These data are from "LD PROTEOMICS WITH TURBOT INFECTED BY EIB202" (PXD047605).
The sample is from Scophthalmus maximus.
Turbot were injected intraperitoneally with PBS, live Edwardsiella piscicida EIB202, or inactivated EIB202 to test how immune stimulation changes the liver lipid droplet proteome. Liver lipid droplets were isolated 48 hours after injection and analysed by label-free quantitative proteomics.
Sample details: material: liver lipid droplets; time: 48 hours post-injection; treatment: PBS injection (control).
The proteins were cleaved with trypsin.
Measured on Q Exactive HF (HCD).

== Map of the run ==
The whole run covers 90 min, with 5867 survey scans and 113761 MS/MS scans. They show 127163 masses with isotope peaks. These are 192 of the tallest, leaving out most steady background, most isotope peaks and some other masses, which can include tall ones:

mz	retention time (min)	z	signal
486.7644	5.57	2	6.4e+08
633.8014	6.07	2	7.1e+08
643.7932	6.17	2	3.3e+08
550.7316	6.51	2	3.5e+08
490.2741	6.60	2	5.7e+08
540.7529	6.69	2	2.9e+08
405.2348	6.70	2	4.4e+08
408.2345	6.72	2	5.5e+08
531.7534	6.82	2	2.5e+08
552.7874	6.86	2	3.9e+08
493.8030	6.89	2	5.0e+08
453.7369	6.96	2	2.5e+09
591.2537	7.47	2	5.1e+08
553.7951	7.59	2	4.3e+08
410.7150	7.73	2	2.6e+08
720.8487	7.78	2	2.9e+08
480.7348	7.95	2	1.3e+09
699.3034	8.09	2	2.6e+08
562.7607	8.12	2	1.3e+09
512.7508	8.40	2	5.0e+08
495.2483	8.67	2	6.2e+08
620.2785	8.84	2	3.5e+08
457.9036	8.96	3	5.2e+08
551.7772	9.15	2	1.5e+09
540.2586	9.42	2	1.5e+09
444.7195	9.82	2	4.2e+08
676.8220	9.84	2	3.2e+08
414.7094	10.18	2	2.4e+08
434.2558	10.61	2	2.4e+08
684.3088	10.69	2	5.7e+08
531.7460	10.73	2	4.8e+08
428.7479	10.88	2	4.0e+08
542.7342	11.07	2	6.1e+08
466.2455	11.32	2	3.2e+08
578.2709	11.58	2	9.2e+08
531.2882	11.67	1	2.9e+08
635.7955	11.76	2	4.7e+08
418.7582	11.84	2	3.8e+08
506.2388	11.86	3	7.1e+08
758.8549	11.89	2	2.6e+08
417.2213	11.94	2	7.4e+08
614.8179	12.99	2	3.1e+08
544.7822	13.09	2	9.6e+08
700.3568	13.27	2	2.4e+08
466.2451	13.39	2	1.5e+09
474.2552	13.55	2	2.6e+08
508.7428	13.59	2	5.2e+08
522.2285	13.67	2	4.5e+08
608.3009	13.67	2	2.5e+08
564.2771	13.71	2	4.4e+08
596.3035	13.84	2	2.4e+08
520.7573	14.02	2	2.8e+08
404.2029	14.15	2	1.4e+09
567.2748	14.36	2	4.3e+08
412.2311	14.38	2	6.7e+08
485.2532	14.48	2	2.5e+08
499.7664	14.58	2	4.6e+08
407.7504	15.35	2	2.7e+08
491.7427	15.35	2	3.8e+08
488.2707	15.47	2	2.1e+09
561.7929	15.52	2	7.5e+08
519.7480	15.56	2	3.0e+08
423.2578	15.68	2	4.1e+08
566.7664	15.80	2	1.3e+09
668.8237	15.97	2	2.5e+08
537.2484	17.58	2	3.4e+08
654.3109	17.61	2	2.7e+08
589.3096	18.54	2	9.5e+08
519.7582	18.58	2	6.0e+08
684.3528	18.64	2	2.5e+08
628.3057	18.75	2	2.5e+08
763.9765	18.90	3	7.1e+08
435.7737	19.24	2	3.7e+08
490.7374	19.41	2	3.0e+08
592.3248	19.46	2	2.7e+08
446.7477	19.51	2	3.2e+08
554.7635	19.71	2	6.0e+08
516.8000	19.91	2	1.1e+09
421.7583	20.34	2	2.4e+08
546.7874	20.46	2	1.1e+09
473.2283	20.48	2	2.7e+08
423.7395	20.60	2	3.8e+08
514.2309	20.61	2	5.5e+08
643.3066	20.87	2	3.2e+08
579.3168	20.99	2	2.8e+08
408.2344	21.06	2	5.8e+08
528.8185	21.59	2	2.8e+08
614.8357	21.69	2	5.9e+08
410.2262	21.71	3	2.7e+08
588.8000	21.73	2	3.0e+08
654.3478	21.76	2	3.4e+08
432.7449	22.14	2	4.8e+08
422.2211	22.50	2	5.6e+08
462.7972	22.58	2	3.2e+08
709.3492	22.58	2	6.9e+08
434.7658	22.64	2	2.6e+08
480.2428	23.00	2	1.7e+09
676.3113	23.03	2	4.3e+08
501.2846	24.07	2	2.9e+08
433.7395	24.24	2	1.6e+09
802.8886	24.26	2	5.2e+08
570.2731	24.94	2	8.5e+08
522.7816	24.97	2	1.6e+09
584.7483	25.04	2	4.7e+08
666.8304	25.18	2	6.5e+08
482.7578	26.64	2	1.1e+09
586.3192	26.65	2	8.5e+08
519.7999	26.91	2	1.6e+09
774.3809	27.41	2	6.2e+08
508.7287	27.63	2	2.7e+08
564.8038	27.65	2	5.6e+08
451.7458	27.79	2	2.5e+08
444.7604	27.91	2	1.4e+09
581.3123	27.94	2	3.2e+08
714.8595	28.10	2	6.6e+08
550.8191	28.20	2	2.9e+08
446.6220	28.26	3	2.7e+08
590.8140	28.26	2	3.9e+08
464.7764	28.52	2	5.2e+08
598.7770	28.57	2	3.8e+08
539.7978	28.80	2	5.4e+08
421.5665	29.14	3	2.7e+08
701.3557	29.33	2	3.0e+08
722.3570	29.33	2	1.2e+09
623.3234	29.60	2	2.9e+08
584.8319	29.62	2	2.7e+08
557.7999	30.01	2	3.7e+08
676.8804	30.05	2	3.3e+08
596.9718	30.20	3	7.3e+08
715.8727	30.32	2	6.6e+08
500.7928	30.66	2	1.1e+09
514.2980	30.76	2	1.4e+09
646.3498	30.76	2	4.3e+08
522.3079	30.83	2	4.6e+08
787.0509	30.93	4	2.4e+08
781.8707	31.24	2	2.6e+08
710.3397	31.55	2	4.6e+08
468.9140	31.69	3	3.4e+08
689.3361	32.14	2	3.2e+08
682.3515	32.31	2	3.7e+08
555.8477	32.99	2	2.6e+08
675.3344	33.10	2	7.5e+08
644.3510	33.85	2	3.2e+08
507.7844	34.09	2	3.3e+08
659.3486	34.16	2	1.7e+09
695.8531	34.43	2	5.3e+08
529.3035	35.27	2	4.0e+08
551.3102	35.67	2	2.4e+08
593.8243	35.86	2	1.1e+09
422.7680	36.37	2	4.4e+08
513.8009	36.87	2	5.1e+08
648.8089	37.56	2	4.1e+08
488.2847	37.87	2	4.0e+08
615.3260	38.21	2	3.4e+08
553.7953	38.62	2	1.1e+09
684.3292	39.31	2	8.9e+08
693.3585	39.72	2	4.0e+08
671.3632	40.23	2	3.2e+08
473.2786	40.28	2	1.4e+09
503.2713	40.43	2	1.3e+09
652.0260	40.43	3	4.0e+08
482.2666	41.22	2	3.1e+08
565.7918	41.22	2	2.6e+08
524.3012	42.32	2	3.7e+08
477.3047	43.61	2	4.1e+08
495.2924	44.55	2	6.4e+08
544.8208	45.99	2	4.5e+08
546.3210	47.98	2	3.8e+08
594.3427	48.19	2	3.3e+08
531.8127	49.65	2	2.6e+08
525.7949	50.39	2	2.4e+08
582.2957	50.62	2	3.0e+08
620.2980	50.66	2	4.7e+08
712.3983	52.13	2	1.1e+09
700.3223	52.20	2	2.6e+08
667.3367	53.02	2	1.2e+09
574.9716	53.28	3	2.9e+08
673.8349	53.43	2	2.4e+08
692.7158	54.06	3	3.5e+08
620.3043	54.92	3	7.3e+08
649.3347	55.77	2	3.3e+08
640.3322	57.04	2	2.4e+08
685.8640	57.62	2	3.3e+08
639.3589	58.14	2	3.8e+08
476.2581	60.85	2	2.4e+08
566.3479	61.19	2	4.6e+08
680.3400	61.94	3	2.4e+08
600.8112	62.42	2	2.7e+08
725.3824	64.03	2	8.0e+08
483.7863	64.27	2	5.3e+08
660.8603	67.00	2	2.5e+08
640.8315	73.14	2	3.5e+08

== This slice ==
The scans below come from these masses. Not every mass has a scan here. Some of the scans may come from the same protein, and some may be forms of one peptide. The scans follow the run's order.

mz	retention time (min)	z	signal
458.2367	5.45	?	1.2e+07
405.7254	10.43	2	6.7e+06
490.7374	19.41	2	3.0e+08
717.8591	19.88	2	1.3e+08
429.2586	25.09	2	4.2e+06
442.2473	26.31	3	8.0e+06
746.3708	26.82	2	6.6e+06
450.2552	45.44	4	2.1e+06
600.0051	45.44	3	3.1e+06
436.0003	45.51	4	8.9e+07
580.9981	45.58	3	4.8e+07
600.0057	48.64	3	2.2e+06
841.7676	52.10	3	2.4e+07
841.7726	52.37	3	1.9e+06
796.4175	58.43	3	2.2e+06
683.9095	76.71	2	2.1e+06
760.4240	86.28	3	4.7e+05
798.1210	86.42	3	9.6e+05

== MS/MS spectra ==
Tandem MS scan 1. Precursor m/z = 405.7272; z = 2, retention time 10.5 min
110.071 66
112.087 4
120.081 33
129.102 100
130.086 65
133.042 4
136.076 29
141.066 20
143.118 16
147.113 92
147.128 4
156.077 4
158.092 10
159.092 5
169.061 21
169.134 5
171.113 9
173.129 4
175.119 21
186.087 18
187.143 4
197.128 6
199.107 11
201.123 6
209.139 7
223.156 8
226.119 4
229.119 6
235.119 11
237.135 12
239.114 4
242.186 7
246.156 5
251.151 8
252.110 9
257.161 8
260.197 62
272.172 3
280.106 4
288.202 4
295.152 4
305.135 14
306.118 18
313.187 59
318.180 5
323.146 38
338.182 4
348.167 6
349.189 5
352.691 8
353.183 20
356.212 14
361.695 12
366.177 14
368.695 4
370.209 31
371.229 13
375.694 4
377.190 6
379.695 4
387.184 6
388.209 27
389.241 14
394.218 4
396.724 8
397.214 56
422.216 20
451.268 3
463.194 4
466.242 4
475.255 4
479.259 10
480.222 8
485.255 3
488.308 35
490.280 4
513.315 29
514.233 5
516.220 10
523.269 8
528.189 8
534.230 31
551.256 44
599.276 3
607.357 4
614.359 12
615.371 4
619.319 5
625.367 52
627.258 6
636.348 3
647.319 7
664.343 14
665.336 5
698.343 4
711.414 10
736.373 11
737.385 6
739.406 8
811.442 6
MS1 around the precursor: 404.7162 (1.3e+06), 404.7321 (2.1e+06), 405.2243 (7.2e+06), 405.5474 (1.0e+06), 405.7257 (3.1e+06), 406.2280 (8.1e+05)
Labelled peaks:
y1 +K	147.113
y2 +L	260.197
y3 +E	389.241
y4 +V	488.308
y5 +H	625.367
y5++	313.187
y6 +N	739.406
y6++	370.209
b2 +AN	186.087
b3 +H	323.146
b4 +V	422.216
b5 +E	551.256
b6 +L	664.343
y1-H2O	129.102
y1-NH3	130.086
y2-H2O	242.186
y3-H2O	371.229
y5-H2O	607.357
y6-NH3++	361.695
b2-NH3	169.061
b3-H2O	305.135
b3-NH3	306.118
b5-NH3	534.230
b6-NH3	647.319
a2	158.092
a3	295.152
a4	394.218
a6	636.348
precursor-H2O++	396.724
precursor-NH3++	397.214
int(VE-CO)	201.123
int(HV-CO)	209.139
int(VE)	229.119
int(HV)	237.135
int(NH)	252.110
int(HVE-H2O)	348.167
int(HVE)	366.177
int(HVEL)	479.259
int(NHVE)	480.222
imm. H	110.071
Top hit: ANHVELK, probability 99%

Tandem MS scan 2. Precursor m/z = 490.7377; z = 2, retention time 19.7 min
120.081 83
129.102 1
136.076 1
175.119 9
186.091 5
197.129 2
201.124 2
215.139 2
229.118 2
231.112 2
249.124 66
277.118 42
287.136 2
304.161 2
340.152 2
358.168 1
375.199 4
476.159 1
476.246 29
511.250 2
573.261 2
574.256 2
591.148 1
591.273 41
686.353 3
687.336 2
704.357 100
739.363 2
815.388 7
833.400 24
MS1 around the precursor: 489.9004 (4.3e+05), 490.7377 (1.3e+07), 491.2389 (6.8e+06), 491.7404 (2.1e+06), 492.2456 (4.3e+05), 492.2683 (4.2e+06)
Labelled peaks:
y1 +R	175.119
y2 +E	304.161
y3 +A	375.199
y4 +T	476.246
y5 +D	591.273
y6 +L	704.357
y7 +E	833.400
b2 +FE	277.118
y2-NH3	287.136
y3-NH3	358.168
y5-H2O	573.261
y6-H2O	686.353
y6-NH3	687.336
y7-H2O	815.388
a2	249.124
int(LD-CO)	201.124
int(LD)	229.118
imm. F	120.081
Top hit: FELDTAER, probability 99%

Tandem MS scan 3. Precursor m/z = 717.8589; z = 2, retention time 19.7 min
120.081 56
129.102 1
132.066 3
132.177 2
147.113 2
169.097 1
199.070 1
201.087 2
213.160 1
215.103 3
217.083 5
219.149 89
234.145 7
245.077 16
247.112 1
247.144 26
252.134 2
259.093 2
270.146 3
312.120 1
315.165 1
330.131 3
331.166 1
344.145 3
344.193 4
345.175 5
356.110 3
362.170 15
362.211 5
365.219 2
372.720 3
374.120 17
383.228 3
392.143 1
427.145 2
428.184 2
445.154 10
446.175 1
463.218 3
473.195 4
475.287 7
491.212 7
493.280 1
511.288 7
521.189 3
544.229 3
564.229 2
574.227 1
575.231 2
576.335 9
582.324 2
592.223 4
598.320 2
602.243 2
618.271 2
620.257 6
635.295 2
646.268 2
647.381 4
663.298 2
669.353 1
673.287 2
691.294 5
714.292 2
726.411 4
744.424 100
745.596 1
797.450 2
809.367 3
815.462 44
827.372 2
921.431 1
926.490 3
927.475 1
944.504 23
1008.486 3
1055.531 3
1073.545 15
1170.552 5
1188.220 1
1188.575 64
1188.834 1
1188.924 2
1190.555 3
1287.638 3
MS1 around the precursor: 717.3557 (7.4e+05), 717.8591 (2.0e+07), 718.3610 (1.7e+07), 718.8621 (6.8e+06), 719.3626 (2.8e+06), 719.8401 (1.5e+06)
Labelled peaks:
y1 +K	147.113
y2 +S	234.145
y4 +IQ	475.287
y5 +T	576.335
y7 +PA	744.424
y7++	372.720
y8 +A	815.462
y9 +E	944.504
y10 +E	1073.545
y11 +D	1188.575
y12 +V	1287.638
b2 +FV	247.144
b3 +D	362.170
b4 +E	491.212
b5 +E	620.257
b6 +A	691.294
y1-H2O	129.102
y3-H2O	344.193
y3-NH3	345.175
y7-H2O	726.411
y8-H2O	797.450
y9-H2O	926.490
y9-NH3	927.475
y10-H2O	1055.531
b5-H2O	602.243
b6-H2O	673.287
a2	219.149
a4	463.218
a6	663.298
int(AP)	169.097
int(EA)	201.087
int(VD)	215.103
int(DE-CO)	217.083
int(DE)	245.077
int(PAT-H2O)	252.134
int(EE)	259.093
int(PAT)	270.146
int(EEA-H2O)	312.120
int(EEA)	330.131
int(VDE)	344.145
int(DEE-H2O)	356.110
int(DEE)	374.120
int(PATI)	383.228
int(DEEA)	445.154
int(PATIQ)	511.288
int(PATIQS)	598.320
imm. F	120.081
Top hit: FVDEEAPATIQSK, probability 99%

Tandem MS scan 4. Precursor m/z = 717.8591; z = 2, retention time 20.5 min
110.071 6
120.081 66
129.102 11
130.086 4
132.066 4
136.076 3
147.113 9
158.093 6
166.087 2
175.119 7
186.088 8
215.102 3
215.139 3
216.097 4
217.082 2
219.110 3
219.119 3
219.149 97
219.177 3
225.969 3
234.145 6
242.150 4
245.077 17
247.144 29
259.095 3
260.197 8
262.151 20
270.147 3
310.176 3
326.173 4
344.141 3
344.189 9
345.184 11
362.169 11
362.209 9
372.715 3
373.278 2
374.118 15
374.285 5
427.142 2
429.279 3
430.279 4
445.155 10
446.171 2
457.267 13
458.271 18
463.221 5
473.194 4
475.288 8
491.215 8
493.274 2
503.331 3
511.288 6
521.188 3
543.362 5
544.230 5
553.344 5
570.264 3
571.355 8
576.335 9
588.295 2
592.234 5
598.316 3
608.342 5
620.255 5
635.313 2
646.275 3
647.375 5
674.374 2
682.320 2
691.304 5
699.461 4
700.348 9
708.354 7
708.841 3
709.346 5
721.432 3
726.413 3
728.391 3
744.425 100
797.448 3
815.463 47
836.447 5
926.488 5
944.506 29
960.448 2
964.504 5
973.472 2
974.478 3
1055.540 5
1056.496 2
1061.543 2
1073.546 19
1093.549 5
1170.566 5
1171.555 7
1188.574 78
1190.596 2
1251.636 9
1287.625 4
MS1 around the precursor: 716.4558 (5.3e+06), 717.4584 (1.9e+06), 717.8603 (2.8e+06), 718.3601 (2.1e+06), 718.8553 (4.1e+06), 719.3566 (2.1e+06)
The same precursor as scan 3. The peaks in common include that scan's y4, y5, y7, y7++, y8, y9, y10 and y11.
Labelled peaks:
y1 +K	147.113
y2 +S	234.145
y4 +IQ	475.288
y5 +T	576.335
y6 +A	647.375
y7 +P	744.425
y7++	372.715
y8 +A	815.463
y9 +E	944.506
y10 +E	1073.546
y11 +D	1188.574
b2 +FV	247.144
b3 +D	362.169
b4 +E	491.215
b5 +E	620.255
y1-H2O	129.102
y1-NH3	130.086
y3-H2O	344.189
y7-H2O	726.413
y8-H2O	797.448
y9-H2O	926.488
y10-H2O	1055.540
y11-H2O	1170.566
y11-NH3	1171.555
y12-H2O++	635.313
a2	219.149
a4	463.221
precursor-NH3++	709.346
int(VD)	215.102
int(TI)	215.139
int(QS)	216.097
int(DE-CO)	217.082
int(IQ)	242.150
int(DE)	245.077
int(EE)	259.095
int(PAT)	270.147
int(DEE)	374.118
int(DEEA)	445.155
int(PATIQ)	511.288
int(PATIQS)	598.316
imm. F	120.081
Top hit: FVDEEAPATIQSK, probability 99%

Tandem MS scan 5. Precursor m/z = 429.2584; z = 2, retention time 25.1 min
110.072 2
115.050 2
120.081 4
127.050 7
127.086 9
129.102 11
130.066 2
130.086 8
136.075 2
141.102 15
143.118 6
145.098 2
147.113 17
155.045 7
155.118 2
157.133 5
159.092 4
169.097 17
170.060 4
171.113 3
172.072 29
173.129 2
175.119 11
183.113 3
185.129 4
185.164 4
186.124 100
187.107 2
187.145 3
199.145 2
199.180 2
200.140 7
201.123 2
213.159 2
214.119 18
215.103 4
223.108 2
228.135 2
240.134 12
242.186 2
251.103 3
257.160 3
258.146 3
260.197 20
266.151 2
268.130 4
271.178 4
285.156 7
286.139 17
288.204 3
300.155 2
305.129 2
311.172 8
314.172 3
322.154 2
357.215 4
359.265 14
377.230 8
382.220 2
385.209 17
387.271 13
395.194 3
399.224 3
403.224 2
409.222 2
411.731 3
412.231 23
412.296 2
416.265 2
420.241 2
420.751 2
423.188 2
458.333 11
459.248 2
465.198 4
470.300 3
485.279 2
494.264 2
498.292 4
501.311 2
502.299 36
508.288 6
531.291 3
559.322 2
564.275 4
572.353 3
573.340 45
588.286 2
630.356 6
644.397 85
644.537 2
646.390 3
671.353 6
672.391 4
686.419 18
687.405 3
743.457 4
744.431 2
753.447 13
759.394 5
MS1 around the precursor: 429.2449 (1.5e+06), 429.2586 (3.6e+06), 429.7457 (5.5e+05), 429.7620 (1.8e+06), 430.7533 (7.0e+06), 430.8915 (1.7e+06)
Labelled peaks:
y1 +K	147.113
y2 +L	260.197
y3 +V	359.265
y4 +V	458.333
y6 +AD	644.397
b2 +NV	214.119
b3 +A	285.156
y1-H2O	129.102
y1-NH3	130.086
y2-H2O	242.186
b3-NH3	268.130
a2	186.124
a3	257.160
int(VAD)	286.139
int(DVV)	314.172
int(VADV)	385.209
Top hit: NVADVVLK, probability 99%

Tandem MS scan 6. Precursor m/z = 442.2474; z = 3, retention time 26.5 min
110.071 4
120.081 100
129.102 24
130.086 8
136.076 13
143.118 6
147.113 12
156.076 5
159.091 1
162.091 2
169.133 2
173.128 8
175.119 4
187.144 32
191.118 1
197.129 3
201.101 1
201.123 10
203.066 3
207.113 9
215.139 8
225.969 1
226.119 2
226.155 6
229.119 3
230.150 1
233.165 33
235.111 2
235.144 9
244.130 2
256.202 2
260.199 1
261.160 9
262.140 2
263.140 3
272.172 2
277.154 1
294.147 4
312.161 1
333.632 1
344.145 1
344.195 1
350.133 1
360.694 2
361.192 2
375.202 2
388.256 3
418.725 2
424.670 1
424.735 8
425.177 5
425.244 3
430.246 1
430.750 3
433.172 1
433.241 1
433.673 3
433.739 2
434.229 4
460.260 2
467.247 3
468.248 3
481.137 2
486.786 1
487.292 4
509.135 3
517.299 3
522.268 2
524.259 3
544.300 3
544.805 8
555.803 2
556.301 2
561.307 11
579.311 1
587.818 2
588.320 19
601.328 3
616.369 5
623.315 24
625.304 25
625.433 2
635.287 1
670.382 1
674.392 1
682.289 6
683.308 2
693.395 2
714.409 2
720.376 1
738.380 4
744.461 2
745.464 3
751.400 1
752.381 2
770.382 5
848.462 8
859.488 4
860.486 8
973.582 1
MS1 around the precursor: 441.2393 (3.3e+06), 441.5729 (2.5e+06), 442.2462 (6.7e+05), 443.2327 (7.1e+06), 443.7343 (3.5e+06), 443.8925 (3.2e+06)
Labelled peaks:
y1 +H	156.076
y5	623.315
y5++	312.161
y7 +PK	848.462
y7++	424.735
y9++ +YV	555.803
b2 +TL	215.139
b2-H2O	197.129
a2	187.144
imm. H	110.071
imm. Y	136.076
y9++ iso1	556.301
Top hit: TLYVPKPEIQH, probability 45%

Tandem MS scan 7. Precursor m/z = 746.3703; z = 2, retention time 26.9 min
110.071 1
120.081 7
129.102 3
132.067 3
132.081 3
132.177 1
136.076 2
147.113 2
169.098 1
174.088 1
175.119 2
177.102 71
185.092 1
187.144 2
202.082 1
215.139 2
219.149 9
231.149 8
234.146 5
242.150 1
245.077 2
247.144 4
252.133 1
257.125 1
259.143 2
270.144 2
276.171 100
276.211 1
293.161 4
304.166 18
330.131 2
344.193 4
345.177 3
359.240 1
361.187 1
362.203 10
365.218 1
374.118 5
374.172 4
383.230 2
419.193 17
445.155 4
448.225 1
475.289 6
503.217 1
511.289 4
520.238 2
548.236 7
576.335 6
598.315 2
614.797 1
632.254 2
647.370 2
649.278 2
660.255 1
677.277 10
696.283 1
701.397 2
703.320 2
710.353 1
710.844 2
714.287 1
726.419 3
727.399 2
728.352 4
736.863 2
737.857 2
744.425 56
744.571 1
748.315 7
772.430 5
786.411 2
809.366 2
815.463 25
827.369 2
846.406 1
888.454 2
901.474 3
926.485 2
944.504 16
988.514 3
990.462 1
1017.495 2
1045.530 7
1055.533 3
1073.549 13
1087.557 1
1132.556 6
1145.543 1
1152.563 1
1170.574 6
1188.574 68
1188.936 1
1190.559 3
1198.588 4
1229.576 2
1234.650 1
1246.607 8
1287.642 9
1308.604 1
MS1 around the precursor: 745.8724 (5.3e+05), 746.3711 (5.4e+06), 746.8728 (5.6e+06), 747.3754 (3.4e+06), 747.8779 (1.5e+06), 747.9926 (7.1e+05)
Compared with scan 4, the neutral mass is about 57.02 Da heavier. Recurring here: that scan's y4, y5, y6, y7, y8, y9, y10 and y11. Shifted by that mass: scan 4's b2 to 304.166, b3 to 419.193, b4 to 548.236, b5 to 677.277.
Labelled peaks:
y1 +K	147.113
y2 +S	234.146
y3 +Q	362.203
y4 +I	475.289
y5 +T	576.335
y6 +A	647.370
y7 +P	744.425
y8 +A	815.463
y9 +E	944.504
y10 +E	1073.549
y11 +D	1188.574
y12 +V	1287.642
b2 +(+57.02)-FV	304.166
b3 +D	419.193
b4 +E	548.236
b5 +E	677.277
b6 +A	748.315
y1-H2O	129.102
y3-H2O	344.193
y3-NH3	345.177
y7-H2O	726.419
y7-NH3	727.399
y10-H2O	1055.533
y11-H2O	1170.574
a1	177.102
a2	276.171
a4	520.238
a5	649.278
precursor-NH3++	737.857
int(AP)	169.098
int(TI-CO)	187.144
int(TI)	215.139
int(IQ)	242.150
int(DE)	245.077
int(PAT-H2O)	252.133
int(PAT)	270.144
int(EEA)	330.131
int(DEE)	374.118
int(PATI)	383.230
int(DEEA)	445.155
int(PATIQ)	511.289
int(PATIQS)	598.315
imm. F	120.081
Top hit: (+57.02)-FVDEEAPATIQSK, probability 85%

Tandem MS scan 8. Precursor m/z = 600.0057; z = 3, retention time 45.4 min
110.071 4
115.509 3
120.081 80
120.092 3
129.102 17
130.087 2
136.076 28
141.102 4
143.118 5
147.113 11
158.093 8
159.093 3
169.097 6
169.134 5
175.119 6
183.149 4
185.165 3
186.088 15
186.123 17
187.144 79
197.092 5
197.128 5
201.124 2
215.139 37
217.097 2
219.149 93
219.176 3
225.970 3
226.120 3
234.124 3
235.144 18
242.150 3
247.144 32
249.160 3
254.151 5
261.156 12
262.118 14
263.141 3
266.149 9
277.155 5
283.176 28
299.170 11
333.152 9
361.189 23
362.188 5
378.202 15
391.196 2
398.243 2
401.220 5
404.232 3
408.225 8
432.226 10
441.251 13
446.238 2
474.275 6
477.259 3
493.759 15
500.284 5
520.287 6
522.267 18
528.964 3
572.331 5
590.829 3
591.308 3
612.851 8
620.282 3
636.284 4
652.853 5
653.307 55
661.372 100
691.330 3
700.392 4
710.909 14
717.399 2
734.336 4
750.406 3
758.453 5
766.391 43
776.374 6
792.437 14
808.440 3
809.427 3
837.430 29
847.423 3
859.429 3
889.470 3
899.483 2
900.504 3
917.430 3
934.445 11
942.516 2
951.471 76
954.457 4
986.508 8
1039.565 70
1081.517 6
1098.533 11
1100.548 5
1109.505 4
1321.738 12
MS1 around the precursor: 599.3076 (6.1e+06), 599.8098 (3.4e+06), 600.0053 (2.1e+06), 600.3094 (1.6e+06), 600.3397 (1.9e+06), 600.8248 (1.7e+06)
Labelled peaks:
y1 +R	175.119
y4 +HLF	572.331
y5 +Q	700.392
y7 +EI	942.516
y8 +P	1039.565
y8++	520.287
y9++ +K(+57.02)	612.851
y10 +P	1321.738
y10++	661.372
y11++ +V	710.909
y11+++	474.275
y12++ +Y	792.437
b2 +TL	215.139
b3 +Y	378.202
y1-NH3	158.093
y10-NH3++	652.853
b2-H2O	197.128
a2	187.144
imm. H	110.071
imm. F	120.081
imm. Y	136.076
Top hit: TLYVPK(+57.02)PEIQHLFR, probability 90%

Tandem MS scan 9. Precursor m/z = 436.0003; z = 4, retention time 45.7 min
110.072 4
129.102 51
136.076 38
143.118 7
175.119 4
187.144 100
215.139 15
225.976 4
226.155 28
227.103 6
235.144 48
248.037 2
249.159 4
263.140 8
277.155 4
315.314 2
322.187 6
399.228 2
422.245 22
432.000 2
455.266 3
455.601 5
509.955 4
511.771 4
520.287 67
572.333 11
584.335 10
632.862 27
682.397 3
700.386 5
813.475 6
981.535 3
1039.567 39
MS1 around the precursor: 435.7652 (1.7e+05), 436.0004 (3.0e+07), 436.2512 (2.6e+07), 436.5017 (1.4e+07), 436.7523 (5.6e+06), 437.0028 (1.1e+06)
Against scan 8, this peptide measures about 57.02 Da lighter. Shared peaks include that scan's b2, y1, y4, y5, y8 and y8++. Moved by the same mass, divided by the ion's charge: scan 8's y9++ to 584.335, y10++ to 632.862, y11++ to 682.397, y11+++ to 455.266.
Labelled peaks:
y1 +R	175.119
y2 +F	322.187
y4 +HL	572.333
y5 +Q	700.386
y6 +I	813.475
y8 +PE	1039.567
y8++	520.287
y9++ +K	584.335
y10++ +P	632.862
y10+++	422.245
y11++ +V	682.397
y11+++	455.266
b2 +TL	215.139
y8-NH3++	511.771
a2	187.144
int(PK)	226.155
int(PE)	227.103
int(YV-CO)	235.144
int(LY-CO)	249.159
int(YV)	263.140
int(LY)	277.155
imm. H	110.072
imm. Y	136.076
y11+++ iso1	455.601
Top hit: TLYVPKPEIQHLFR, probability 99%

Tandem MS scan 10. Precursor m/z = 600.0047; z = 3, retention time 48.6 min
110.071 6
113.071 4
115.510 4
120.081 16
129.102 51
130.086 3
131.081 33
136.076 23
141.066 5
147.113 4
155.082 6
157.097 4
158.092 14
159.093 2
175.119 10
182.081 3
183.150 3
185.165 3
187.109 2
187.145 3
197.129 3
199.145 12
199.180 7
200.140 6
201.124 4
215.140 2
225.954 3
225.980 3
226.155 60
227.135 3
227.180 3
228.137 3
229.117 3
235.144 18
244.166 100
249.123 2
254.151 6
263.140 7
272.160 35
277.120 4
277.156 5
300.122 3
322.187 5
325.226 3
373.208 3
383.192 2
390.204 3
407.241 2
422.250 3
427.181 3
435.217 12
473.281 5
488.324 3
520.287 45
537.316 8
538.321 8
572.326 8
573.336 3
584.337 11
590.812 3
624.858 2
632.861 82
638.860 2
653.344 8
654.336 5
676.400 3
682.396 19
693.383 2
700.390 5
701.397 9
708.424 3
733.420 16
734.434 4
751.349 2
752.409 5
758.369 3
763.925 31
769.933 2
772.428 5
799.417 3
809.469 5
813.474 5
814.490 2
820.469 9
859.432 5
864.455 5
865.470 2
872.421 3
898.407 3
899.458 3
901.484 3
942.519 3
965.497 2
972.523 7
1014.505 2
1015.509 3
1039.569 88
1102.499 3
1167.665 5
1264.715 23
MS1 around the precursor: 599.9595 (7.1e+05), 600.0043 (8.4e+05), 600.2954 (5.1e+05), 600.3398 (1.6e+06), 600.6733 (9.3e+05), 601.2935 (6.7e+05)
Same precursor as scan 8, but 3 min later. A modification may sit on another residue here, which would move the fragments between the two sites. The peaks in common include that scan's y1, y4, y5, y7, y8 and y8++.
Labelled peaks:
y1 +R	175.119
y2 +F	322.187
y4 +HL	572.326
y5 +Q	700.390
y6 +I	813.474
y6++	407.241
y7 +E	942.519
y8 +P	1039.569
y8++	520.287
y9 +K	1167.665
y9++	584.337
y10 +P	1264.715
y10++	632.861
y11++ +V	682.396
y12++ +Y	763.925
y13++ +L	820.469
b2 +(+57.02)-TL	272.160
y1-NH3	158.092
b2-H2O	254.151
a1	131.081
a2	244.166
int(VP)	197.129
int(PK)	226.155
int(YV-CO)	235.144
int(YV)	263.140
int(LY)	277.156
int(VPK)	325.226
imm. H	110.071
imm. F	120.081
imm. Y	136.076
Top hit: (+57.02)-TLYVPKPEIQHLFR, probability 85%

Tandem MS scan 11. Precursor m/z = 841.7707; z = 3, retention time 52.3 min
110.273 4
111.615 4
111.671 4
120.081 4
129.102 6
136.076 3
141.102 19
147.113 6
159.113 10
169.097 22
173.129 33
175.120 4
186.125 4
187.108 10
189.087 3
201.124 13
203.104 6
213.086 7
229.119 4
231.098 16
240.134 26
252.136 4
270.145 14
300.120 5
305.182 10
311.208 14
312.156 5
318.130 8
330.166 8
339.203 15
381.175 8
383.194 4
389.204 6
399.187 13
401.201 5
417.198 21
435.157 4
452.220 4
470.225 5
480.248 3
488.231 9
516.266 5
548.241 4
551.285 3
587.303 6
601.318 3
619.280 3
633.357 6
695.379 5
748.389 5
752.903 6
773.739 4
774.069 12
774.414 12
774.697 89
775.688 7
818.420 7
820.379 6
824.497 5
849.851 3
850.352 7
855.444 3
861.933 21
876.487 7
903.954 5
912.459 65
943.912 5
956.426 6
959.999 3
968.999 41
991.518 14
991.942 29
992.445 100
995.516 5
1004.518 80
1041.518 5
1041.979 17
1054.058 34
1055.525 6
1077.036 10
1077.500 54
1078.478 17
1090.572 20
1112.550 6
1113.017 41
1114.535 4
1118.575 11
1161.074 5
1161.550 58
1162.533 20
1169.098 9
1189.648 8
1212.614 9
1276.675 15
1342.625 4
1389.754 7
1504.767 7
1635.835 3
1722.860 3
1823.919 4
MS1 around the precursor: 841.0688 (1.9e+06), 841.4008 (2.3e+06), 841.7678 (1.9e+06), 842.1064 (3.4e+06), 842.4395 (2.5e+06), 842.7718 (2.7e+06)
Labelled peaks:
y1 +K	147.113
y3 +GT	305.182
y6 +QSI	633.357
y7 +D	748.389
y8 +K	876.487
y9 +D	991.518
y10 +V	1090.572
y11 +V	1189.648
y12 +S	1276.675
y13 +L	1389.754
y13++	695.379
y14 +D	1504.767
y14++	752.903
y15 +M	1635.835
y15++	818.420
y16 +S	1722.860
y16++	861.933
y17 +T	1823.919
y17++	912.459
y18++ +I	968.999
y19++ +A	1004.518
y20++ +V	1054.058
y21++ +E	1118.575
y22++ +T	1169.098
y23++ +S	1212.614
b2 +VS	187.108
b4 +TE	417.198
b5 +V	516.266
b6 +A	587.303
y1-H2O	129.102
y4-NH3++	201.124
y17-NH3++	903.954
y18-H2O++	959.999
y19-H2O++	995.516
b2-H2O	169.097
b3-H2O	270.145
b4-H2O	399.187
a2	159.113
a4	389.204
int(STE-H2O)	300.120
int(TEV-H2O)	312.156
int(STE)	318.130
int(TEV)	330.166
int(TEVA)	401.201
int(TSMD)	435.157
Top hit: VSTEVAITSMDLSVVDKDQSIGTK, probability 99%

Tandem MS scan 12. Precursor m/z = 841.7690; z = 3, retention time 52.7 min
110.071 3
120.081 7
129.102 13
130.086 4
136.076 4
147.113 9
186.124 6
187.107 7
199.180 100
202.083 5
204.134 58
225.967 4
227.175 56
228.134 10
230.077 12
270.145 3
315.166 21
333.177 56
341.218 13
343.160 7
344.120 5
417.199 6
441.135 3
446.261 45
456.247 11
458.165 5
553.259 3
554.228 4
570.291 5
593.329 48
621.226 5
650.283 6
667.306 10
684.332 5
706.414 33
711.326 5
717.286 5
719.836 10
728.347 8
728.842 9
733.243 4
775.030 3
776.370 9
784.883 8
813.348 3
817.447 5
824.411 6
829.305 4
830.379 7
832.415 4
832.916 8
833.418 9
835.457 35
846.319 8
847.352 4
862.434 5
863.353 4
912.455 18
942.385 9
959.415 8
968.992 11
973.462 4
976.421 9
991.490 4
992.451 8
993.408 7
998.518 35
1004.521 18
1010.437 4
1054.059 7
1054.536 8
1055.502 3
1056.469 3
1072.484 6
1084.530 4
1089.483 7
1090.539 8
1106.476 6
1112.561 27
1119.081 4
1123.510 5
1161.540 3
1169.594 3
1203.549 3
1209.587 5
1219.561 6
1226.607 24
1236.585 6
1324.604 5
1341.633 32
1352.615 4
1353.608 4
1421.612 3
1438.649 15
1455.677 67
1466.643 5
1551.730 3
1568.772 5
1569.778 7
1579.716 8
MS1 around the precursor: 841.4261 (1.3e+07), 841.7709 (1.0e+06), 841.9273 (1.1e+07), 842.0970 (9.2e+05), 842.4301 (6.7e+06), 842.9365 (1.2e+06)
Same precursor as scan 11 and at about the same time. Shared peaks include that scan's b2, b4, y1, y17++, y18++, y19++ and y20++.
Labelled peaks:
y1 +K	147.113
y9	991.490
y17++	912.455
y18++ +I	968.992
y19++ +A	1004.521
y20++ +V	1054.059
b2 +VS	187.107
b4 +TE	417.199
y1-H2O	129.102
y1-NH3	130.086
b3-H2O	270.145
Top hit: VSTEVAITSMDLSVVDKDQSIGTK, probability 90%

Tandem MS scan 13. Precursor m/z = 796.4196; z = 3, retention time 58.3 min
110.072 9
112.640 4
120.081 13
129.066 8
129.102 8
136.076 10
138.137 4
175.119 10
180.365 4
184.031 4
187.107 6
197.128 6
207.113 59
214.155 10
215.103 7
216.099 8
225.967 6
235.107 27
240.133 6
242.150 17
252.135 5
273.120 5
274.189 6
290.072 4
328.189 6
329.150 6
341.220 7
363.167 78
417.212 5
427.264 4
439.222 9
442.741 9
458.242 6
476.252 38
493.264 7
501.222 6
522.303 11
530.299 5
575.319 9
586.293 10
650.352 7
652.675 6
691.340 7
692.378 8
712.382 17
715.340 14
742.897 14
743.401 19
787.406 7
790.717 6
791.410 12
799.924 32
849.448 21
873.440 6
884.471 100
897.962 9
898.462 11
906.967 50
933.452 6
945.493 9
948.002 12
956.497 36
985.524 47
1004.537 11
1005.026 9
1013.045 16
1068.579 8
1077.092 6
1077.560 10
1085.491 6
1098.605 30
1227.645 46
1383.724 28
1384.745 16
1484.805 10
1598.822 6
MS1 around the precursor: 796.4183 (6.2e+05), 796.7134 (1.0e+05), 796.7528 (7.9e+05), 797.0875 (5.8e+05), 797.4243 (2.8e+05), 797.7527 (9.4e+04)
Labelled peaks:
y1 +R	175.119
y2 +V	274.189
y4 +TF	522.303
y5 +Q	650.352
y6 +H	787.406
y7 +P	884.471
y7++	442.741
y8 +T	985.524
y8++	493.264
y9 +L	1098.605
y10 +E	1227.645
y12 +GV	1383.724
y12++	692.378
y13 +T	1484.805
y13++	742.897
y14 +N	1598.822
y14++	799.924
y15++ +V	849.448
y16++ +D	906.967
y17++ +V	956.497
y18++ +L	1013.045
b2 +SF	235.107
b3 +Q	363.167
b4 +L	476.252
b5 +V	575.319
y14-NH3++	791.410
y16-H2O++	897.962
y16-NH3++	898.462
y17-NH3++	948.002
y18-NH3++	1004.537
b4-H2O	458.242
a2	207.113
int(VD-CO)	187.107
int(QL-CO)	214.155
int(VD)	215.103
int(NT)	216.099
int(QL)	242.150
int(NTG)	273.120
int(LVD)	328.189
int(QLV)	341.220
imm. H	110.072
imm. F	120.081
y13++ iso1	743.401
Top hit: SFQLVDVNTGVELTPHQTFVR, probability 99%

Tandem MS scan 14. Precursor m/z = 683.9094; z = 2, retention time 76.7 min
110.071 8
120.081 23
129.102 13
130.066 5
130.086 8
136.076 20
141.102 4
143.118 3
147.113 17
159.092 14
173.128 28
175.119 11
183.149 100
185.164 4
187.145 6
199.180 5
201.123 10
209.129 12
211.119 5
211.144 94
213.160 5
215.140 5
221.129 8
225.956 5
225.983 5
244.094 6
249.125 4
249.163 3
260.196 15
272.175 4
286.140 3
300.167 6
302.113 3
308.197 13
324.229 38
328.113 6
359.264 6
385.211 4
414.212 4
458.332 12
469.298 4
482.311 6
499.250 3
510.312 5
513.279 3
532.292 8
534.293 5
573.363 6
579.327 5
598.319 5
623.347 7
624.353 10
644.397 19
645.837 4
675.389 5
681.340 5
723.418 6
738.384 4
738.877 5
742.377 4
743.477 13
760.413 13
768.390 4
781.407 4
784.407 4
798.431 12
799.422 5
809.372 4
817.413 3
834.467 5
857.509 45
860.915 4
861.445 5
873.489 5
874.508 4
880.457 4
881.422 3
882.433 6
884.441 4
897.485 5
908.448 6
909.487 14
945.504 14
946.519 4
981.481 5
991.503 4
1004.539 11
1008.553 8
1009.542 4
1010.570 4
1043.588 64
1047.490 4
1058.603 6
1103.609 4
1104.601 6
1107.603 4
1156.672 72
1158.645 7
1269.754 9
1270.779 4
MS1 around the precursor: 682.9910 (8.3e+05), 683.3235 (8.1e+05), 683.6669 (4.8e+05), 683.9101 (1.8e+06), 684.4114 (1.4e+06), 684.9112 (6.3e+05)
Compared with scan 5, the neutral mass is about 509.30 Da heavier. Shared peaks include that scan's y1, y2, y3, y4 and y6. Shifted by that mass: that scan's b2 to 723.418 (b6 here).
Labelled peaks:
y1 +K	147.113
y2 +L	260.196
y3 +V	359.264
y4 +V	458.332
y5 +D	573.363
y6 +A	644.397
y7 +V	743.477
y8 +N	857.509
y9 +W	1043.588
y10 +L	1156.672
y11 +I	1269.754
b2 +PI	211.144
b3 +L	324.229
b4 +W	510.312
b5 +N	624.353
b6 +V	723.418
b8 +AD	909.487
b9 +V	1008.553
b10 +V	1107.603
y1-H2O	129.102
y1-NH3	130.086
a2	183.149
a4	482.311
precursor-NH3++	675.389
int(VL-CO)	185.164
int(VL)	213.160
int(VAD)	286.140
int(VADV)	385.211
int(LWN)	414.212
int(LWNV)	513.279
imm. W	159.092
Top hit: PILWNVADVVLK, probability 99%

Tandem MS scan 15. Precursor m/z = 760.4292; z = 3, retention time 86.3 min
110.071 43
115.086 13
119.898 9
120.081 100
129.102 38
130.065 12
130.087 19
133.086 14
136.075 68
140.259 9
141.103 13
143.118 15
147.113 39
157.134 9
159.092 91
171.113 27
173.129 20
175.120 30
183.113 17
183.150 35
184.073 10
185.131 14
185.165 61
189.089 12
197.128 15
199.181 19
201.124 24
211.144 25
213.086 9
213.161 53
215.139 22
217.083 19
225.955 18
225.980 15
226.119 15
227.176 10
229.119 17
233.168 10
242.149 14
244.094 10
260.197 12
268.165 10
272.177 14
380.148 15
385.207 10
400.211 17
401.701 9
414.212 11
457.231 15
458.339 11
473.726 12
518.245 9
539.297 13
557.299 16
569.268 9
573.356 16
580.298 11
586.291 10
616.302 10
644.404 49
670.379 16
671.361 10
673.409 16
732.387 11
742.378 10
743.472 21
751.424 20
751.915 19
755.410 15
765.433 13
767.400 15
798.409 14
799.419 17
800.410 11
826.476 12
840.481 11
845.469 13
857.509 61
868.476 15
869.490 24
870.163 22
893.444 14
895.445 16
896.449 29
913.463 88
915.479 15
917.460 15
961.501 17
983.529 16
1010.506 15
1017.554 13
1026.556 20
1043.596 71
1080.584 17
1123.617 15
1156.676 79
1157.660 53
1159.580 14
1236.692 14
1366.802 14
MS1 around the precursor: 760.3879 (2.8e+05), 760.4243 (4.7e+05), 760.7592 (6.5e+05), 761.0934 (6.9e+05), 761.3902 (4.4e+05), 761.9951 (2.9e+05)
Relative to scan 14, this peptide measures about 912.46 Da heavier. Shared peaks include that scan's y2, y4, y5, y6, y7, y8, y9 and y10. Shifted by that mass: scan 14's b2 to 1123.617 (b11 here), b3 to 1236.692 (b12 here).
Labelled peaks:
y1 +K	147.113
y2 +L	260.197
y4 +VV	458.339
y5 +D	573.356
y6 +A	644.404
y7 +V	743.472
y8 +N	857.509
y9 +W	1043.596
y10 +L	1156.676
y12 +PI	1366.802
b2 +IV	213.161
b4 +GD	385.207
b6 +AT	557.299
b7 +L	670.379
b8 +E	799.419
b9 +N	913.463
b10 +P	1010.506
b11 +I	1123.617
b12 +L	1236.692
y1-H2O	129.102
y1-NH3	130.087
y8-NH3	840.481
y9-NH3	1026.556
b9-H2O	895.445
b9-NH3	896.449
a2	185.165
int(GDA)	244.094
int(LWN)	414.212
imm. W	159.092
Top hit: IVGDATLENPILWNVADVVLK, probability 99%

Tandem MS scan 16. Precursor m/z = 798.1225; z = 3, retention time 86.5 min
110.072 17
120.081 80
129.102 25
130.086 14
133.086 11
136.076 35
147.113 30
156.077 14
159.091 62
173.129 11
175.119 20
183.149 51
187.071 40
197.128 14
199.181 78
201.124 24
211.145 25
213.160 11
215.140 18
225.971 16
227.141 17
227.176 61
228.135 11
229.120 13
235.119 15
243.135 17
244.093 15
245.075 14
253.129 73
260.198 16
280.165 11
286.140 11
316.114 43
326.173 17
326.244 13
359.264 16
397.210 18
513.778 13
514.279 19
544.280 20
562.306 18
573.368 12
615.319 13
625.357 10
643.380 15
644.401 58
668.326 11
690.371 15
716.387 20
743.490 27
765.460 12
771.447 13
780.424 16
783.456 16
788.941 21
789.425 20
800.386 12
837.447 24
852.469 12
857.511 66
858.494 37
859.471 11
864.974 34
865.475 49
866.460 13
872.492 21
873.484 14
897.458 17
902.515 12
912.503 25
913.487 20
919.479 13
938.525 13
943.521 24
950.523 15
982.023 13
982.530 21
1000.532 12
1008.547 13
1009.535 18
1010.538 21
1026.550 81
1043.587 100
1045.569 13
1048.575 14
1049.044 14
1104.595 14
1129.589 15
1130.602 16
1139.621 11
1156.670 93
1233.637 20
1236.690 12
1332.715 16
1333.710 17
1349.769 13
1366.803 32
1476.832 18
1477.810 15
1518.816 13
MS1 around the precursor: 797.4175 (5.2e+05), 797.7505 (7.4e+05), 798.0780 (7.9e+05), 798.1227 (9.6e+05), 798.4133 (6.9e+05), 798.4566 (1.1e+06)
Compared with scan 15, the neutral mass is about 113.08 Da heavier. Recurring here: scan 15's y1, y2, y5, y6, y8, y9, y10 and y12. Shifted by that mass: that scan's b2 to 326.244 (b3 here), b7 to 783.456 (b8 here), b8 to 912.503 (b9 here), b9 to 1026.550 (b10 here), b11 to 1236.690 (b12 here).
Labelled peaks:
y1 +K	147.113
y2 +L	260.198
y3 +V	359.264
y5 +DV	573.368
y6 +A	644.401
y8 +NV	857.511
y9 +W	1043.587
y10 +L	1156.670
y12 +PI	1366.803
b2 +LI	227.176
b3 +V	326.244
b8	783.456
b9 +E	912.503
b10 +N	1026.550
b12 +PI	1236.690
b13 +L	1349.769
y1-H2O	129.102
y1-NH3	130.086
y9-NH3++	513.778
b8-H2O	765.460
b10-H2O	1008.547
b10-NH3	1009.535
b14-NH3	1518.816
a2	199.181
int(GDA)	244.093
int(VAD)	286.140
imm. W	159.091
b10-NH3 iso1	1010.538
Top hit: LIVGDATLENPILWNVADVVLK, probability 99%

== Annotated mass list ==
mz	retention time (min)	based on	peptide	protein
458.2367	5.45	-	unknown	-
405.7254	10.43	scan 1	ANHVELK	Dolichyl-diphosphooligosaccharide--protein glycosyltransferase subunit 2 (A0A6A4SPZ3)
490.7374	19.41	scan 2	FELDTAER	Dolichyl-diphosphooligosaccharide--protein glycosyltransferase subunit 2 (A0A6A4SPZ3)
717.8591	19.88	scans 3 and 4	FVDEEAPATIQSK	Dolichyl-diphosphooligosaccharide--protein glycosyltransferase subunit 2 (A0A6A4SPZ3)
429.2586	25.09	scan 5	NVADVVLK	Dolichyl-diphosphooligosaccharide--protein glycosyltransferase subunit 2 (A0A6A4SPZ3)
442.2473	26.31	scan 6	TLYVPKPEIQH (only a guess)	Dolichyl-diphosphooligosaccharide--protein glycosyltransferase subunit 2 (A0A6A4SPZ3), if the peptide is right
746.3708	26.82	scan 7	(+57.02)-FVDEEAPATIQSK	Dolichyl-diphosphooligosaccharide--protein glycosyltransferase subunit 2 (A0A6A4SPZ3)
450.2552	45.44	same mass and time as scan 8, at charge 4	TLYVPK(+57.02)PEIQHLFR	Dolichyl-diphosphooligosaccharide--protein glycosyltransferase subunit 2 (A0A6A4SPZ3)
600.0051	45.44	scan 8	TLYVPK(+57.02)PEIQHLFR	Dolichyl-diphosphooligosaccharide--protein glycosyltransferase subunit 2 (A0A6A4SPZ3)
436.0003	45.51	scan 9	TLYVPKPEIQHLFR	Dolichyl-diphosphooligosaccharide--protein glycosyltransferase subunit 2 (A0A6A4SPZ3)
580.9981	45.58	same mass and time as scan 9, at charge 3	TLYVPKPEIQHLFR	Dolichyl-diphosphooligosaccharide--protein glycosyltransferase subunit 2 (A0A6A4SPZ3)
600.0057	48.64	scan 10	(+57.02)-TLYVPKPEIQHLFR	Dolichyl-diphosphooligosaccharide--protein glycosyltransferase subunit 2 (A0A6A4SPZ3)
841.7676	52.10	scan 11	VSTEVAITSMDLSVVDKDQSIGTK	Dolichyl-diphosphooligosaccharide--protein glycosyltransferase subunit 2 (A0A6A4SPZ3)
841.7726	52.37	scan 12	VSTEVAITSMDLSVVDKDQSIGTK	Dolichyl-diphosphooligosaccharide--protein glycosyltransferase subunit 2 (A0A6A4SPZ3)
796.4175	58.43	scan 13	SFQLVDVNTGVELTPHQTFVR	Dolichyl-diphosphooligosaccharide--protein glycosyltransferase subunit 2 (A0A6A4SPZ3)
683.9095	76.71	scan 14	PILWNVADVVLK	Dolichyl-diphosphooligosaccharide--protein glycosyltransferase subunit 2 (A0A6A4SPZ3)
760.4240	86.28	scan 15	IVGDATLENPILWNVADVVLK	Dolichyl-diphosphooligosaccharide--protein glycosyltransferase subunit 2 (A0A6A4SPZ3)
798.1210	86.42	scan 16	LIVGDATLENPILWNVADVVLK	Dolichyl-diphosphooligosaccharide--protein glycosyltransferase subunit 2 (A0A6A4SPZ3)

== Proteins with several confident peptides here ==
- Scans 1, 2, 3, 4, 5, 7, 8, 9, 10, 11, 12, 13, 14, 15 and 16: 10 peptides of Dolichyl-diphosphooligosaccharide--protein glycosyltransferase subunit 2 (F2P81_013115, A0A6A4SPZ3). These scans cover residues 1531-1537, 1540-1563, 1588-1608, 1632-1639 and 1654-1702 of its 1803 residues. Scan 6 may belong here too.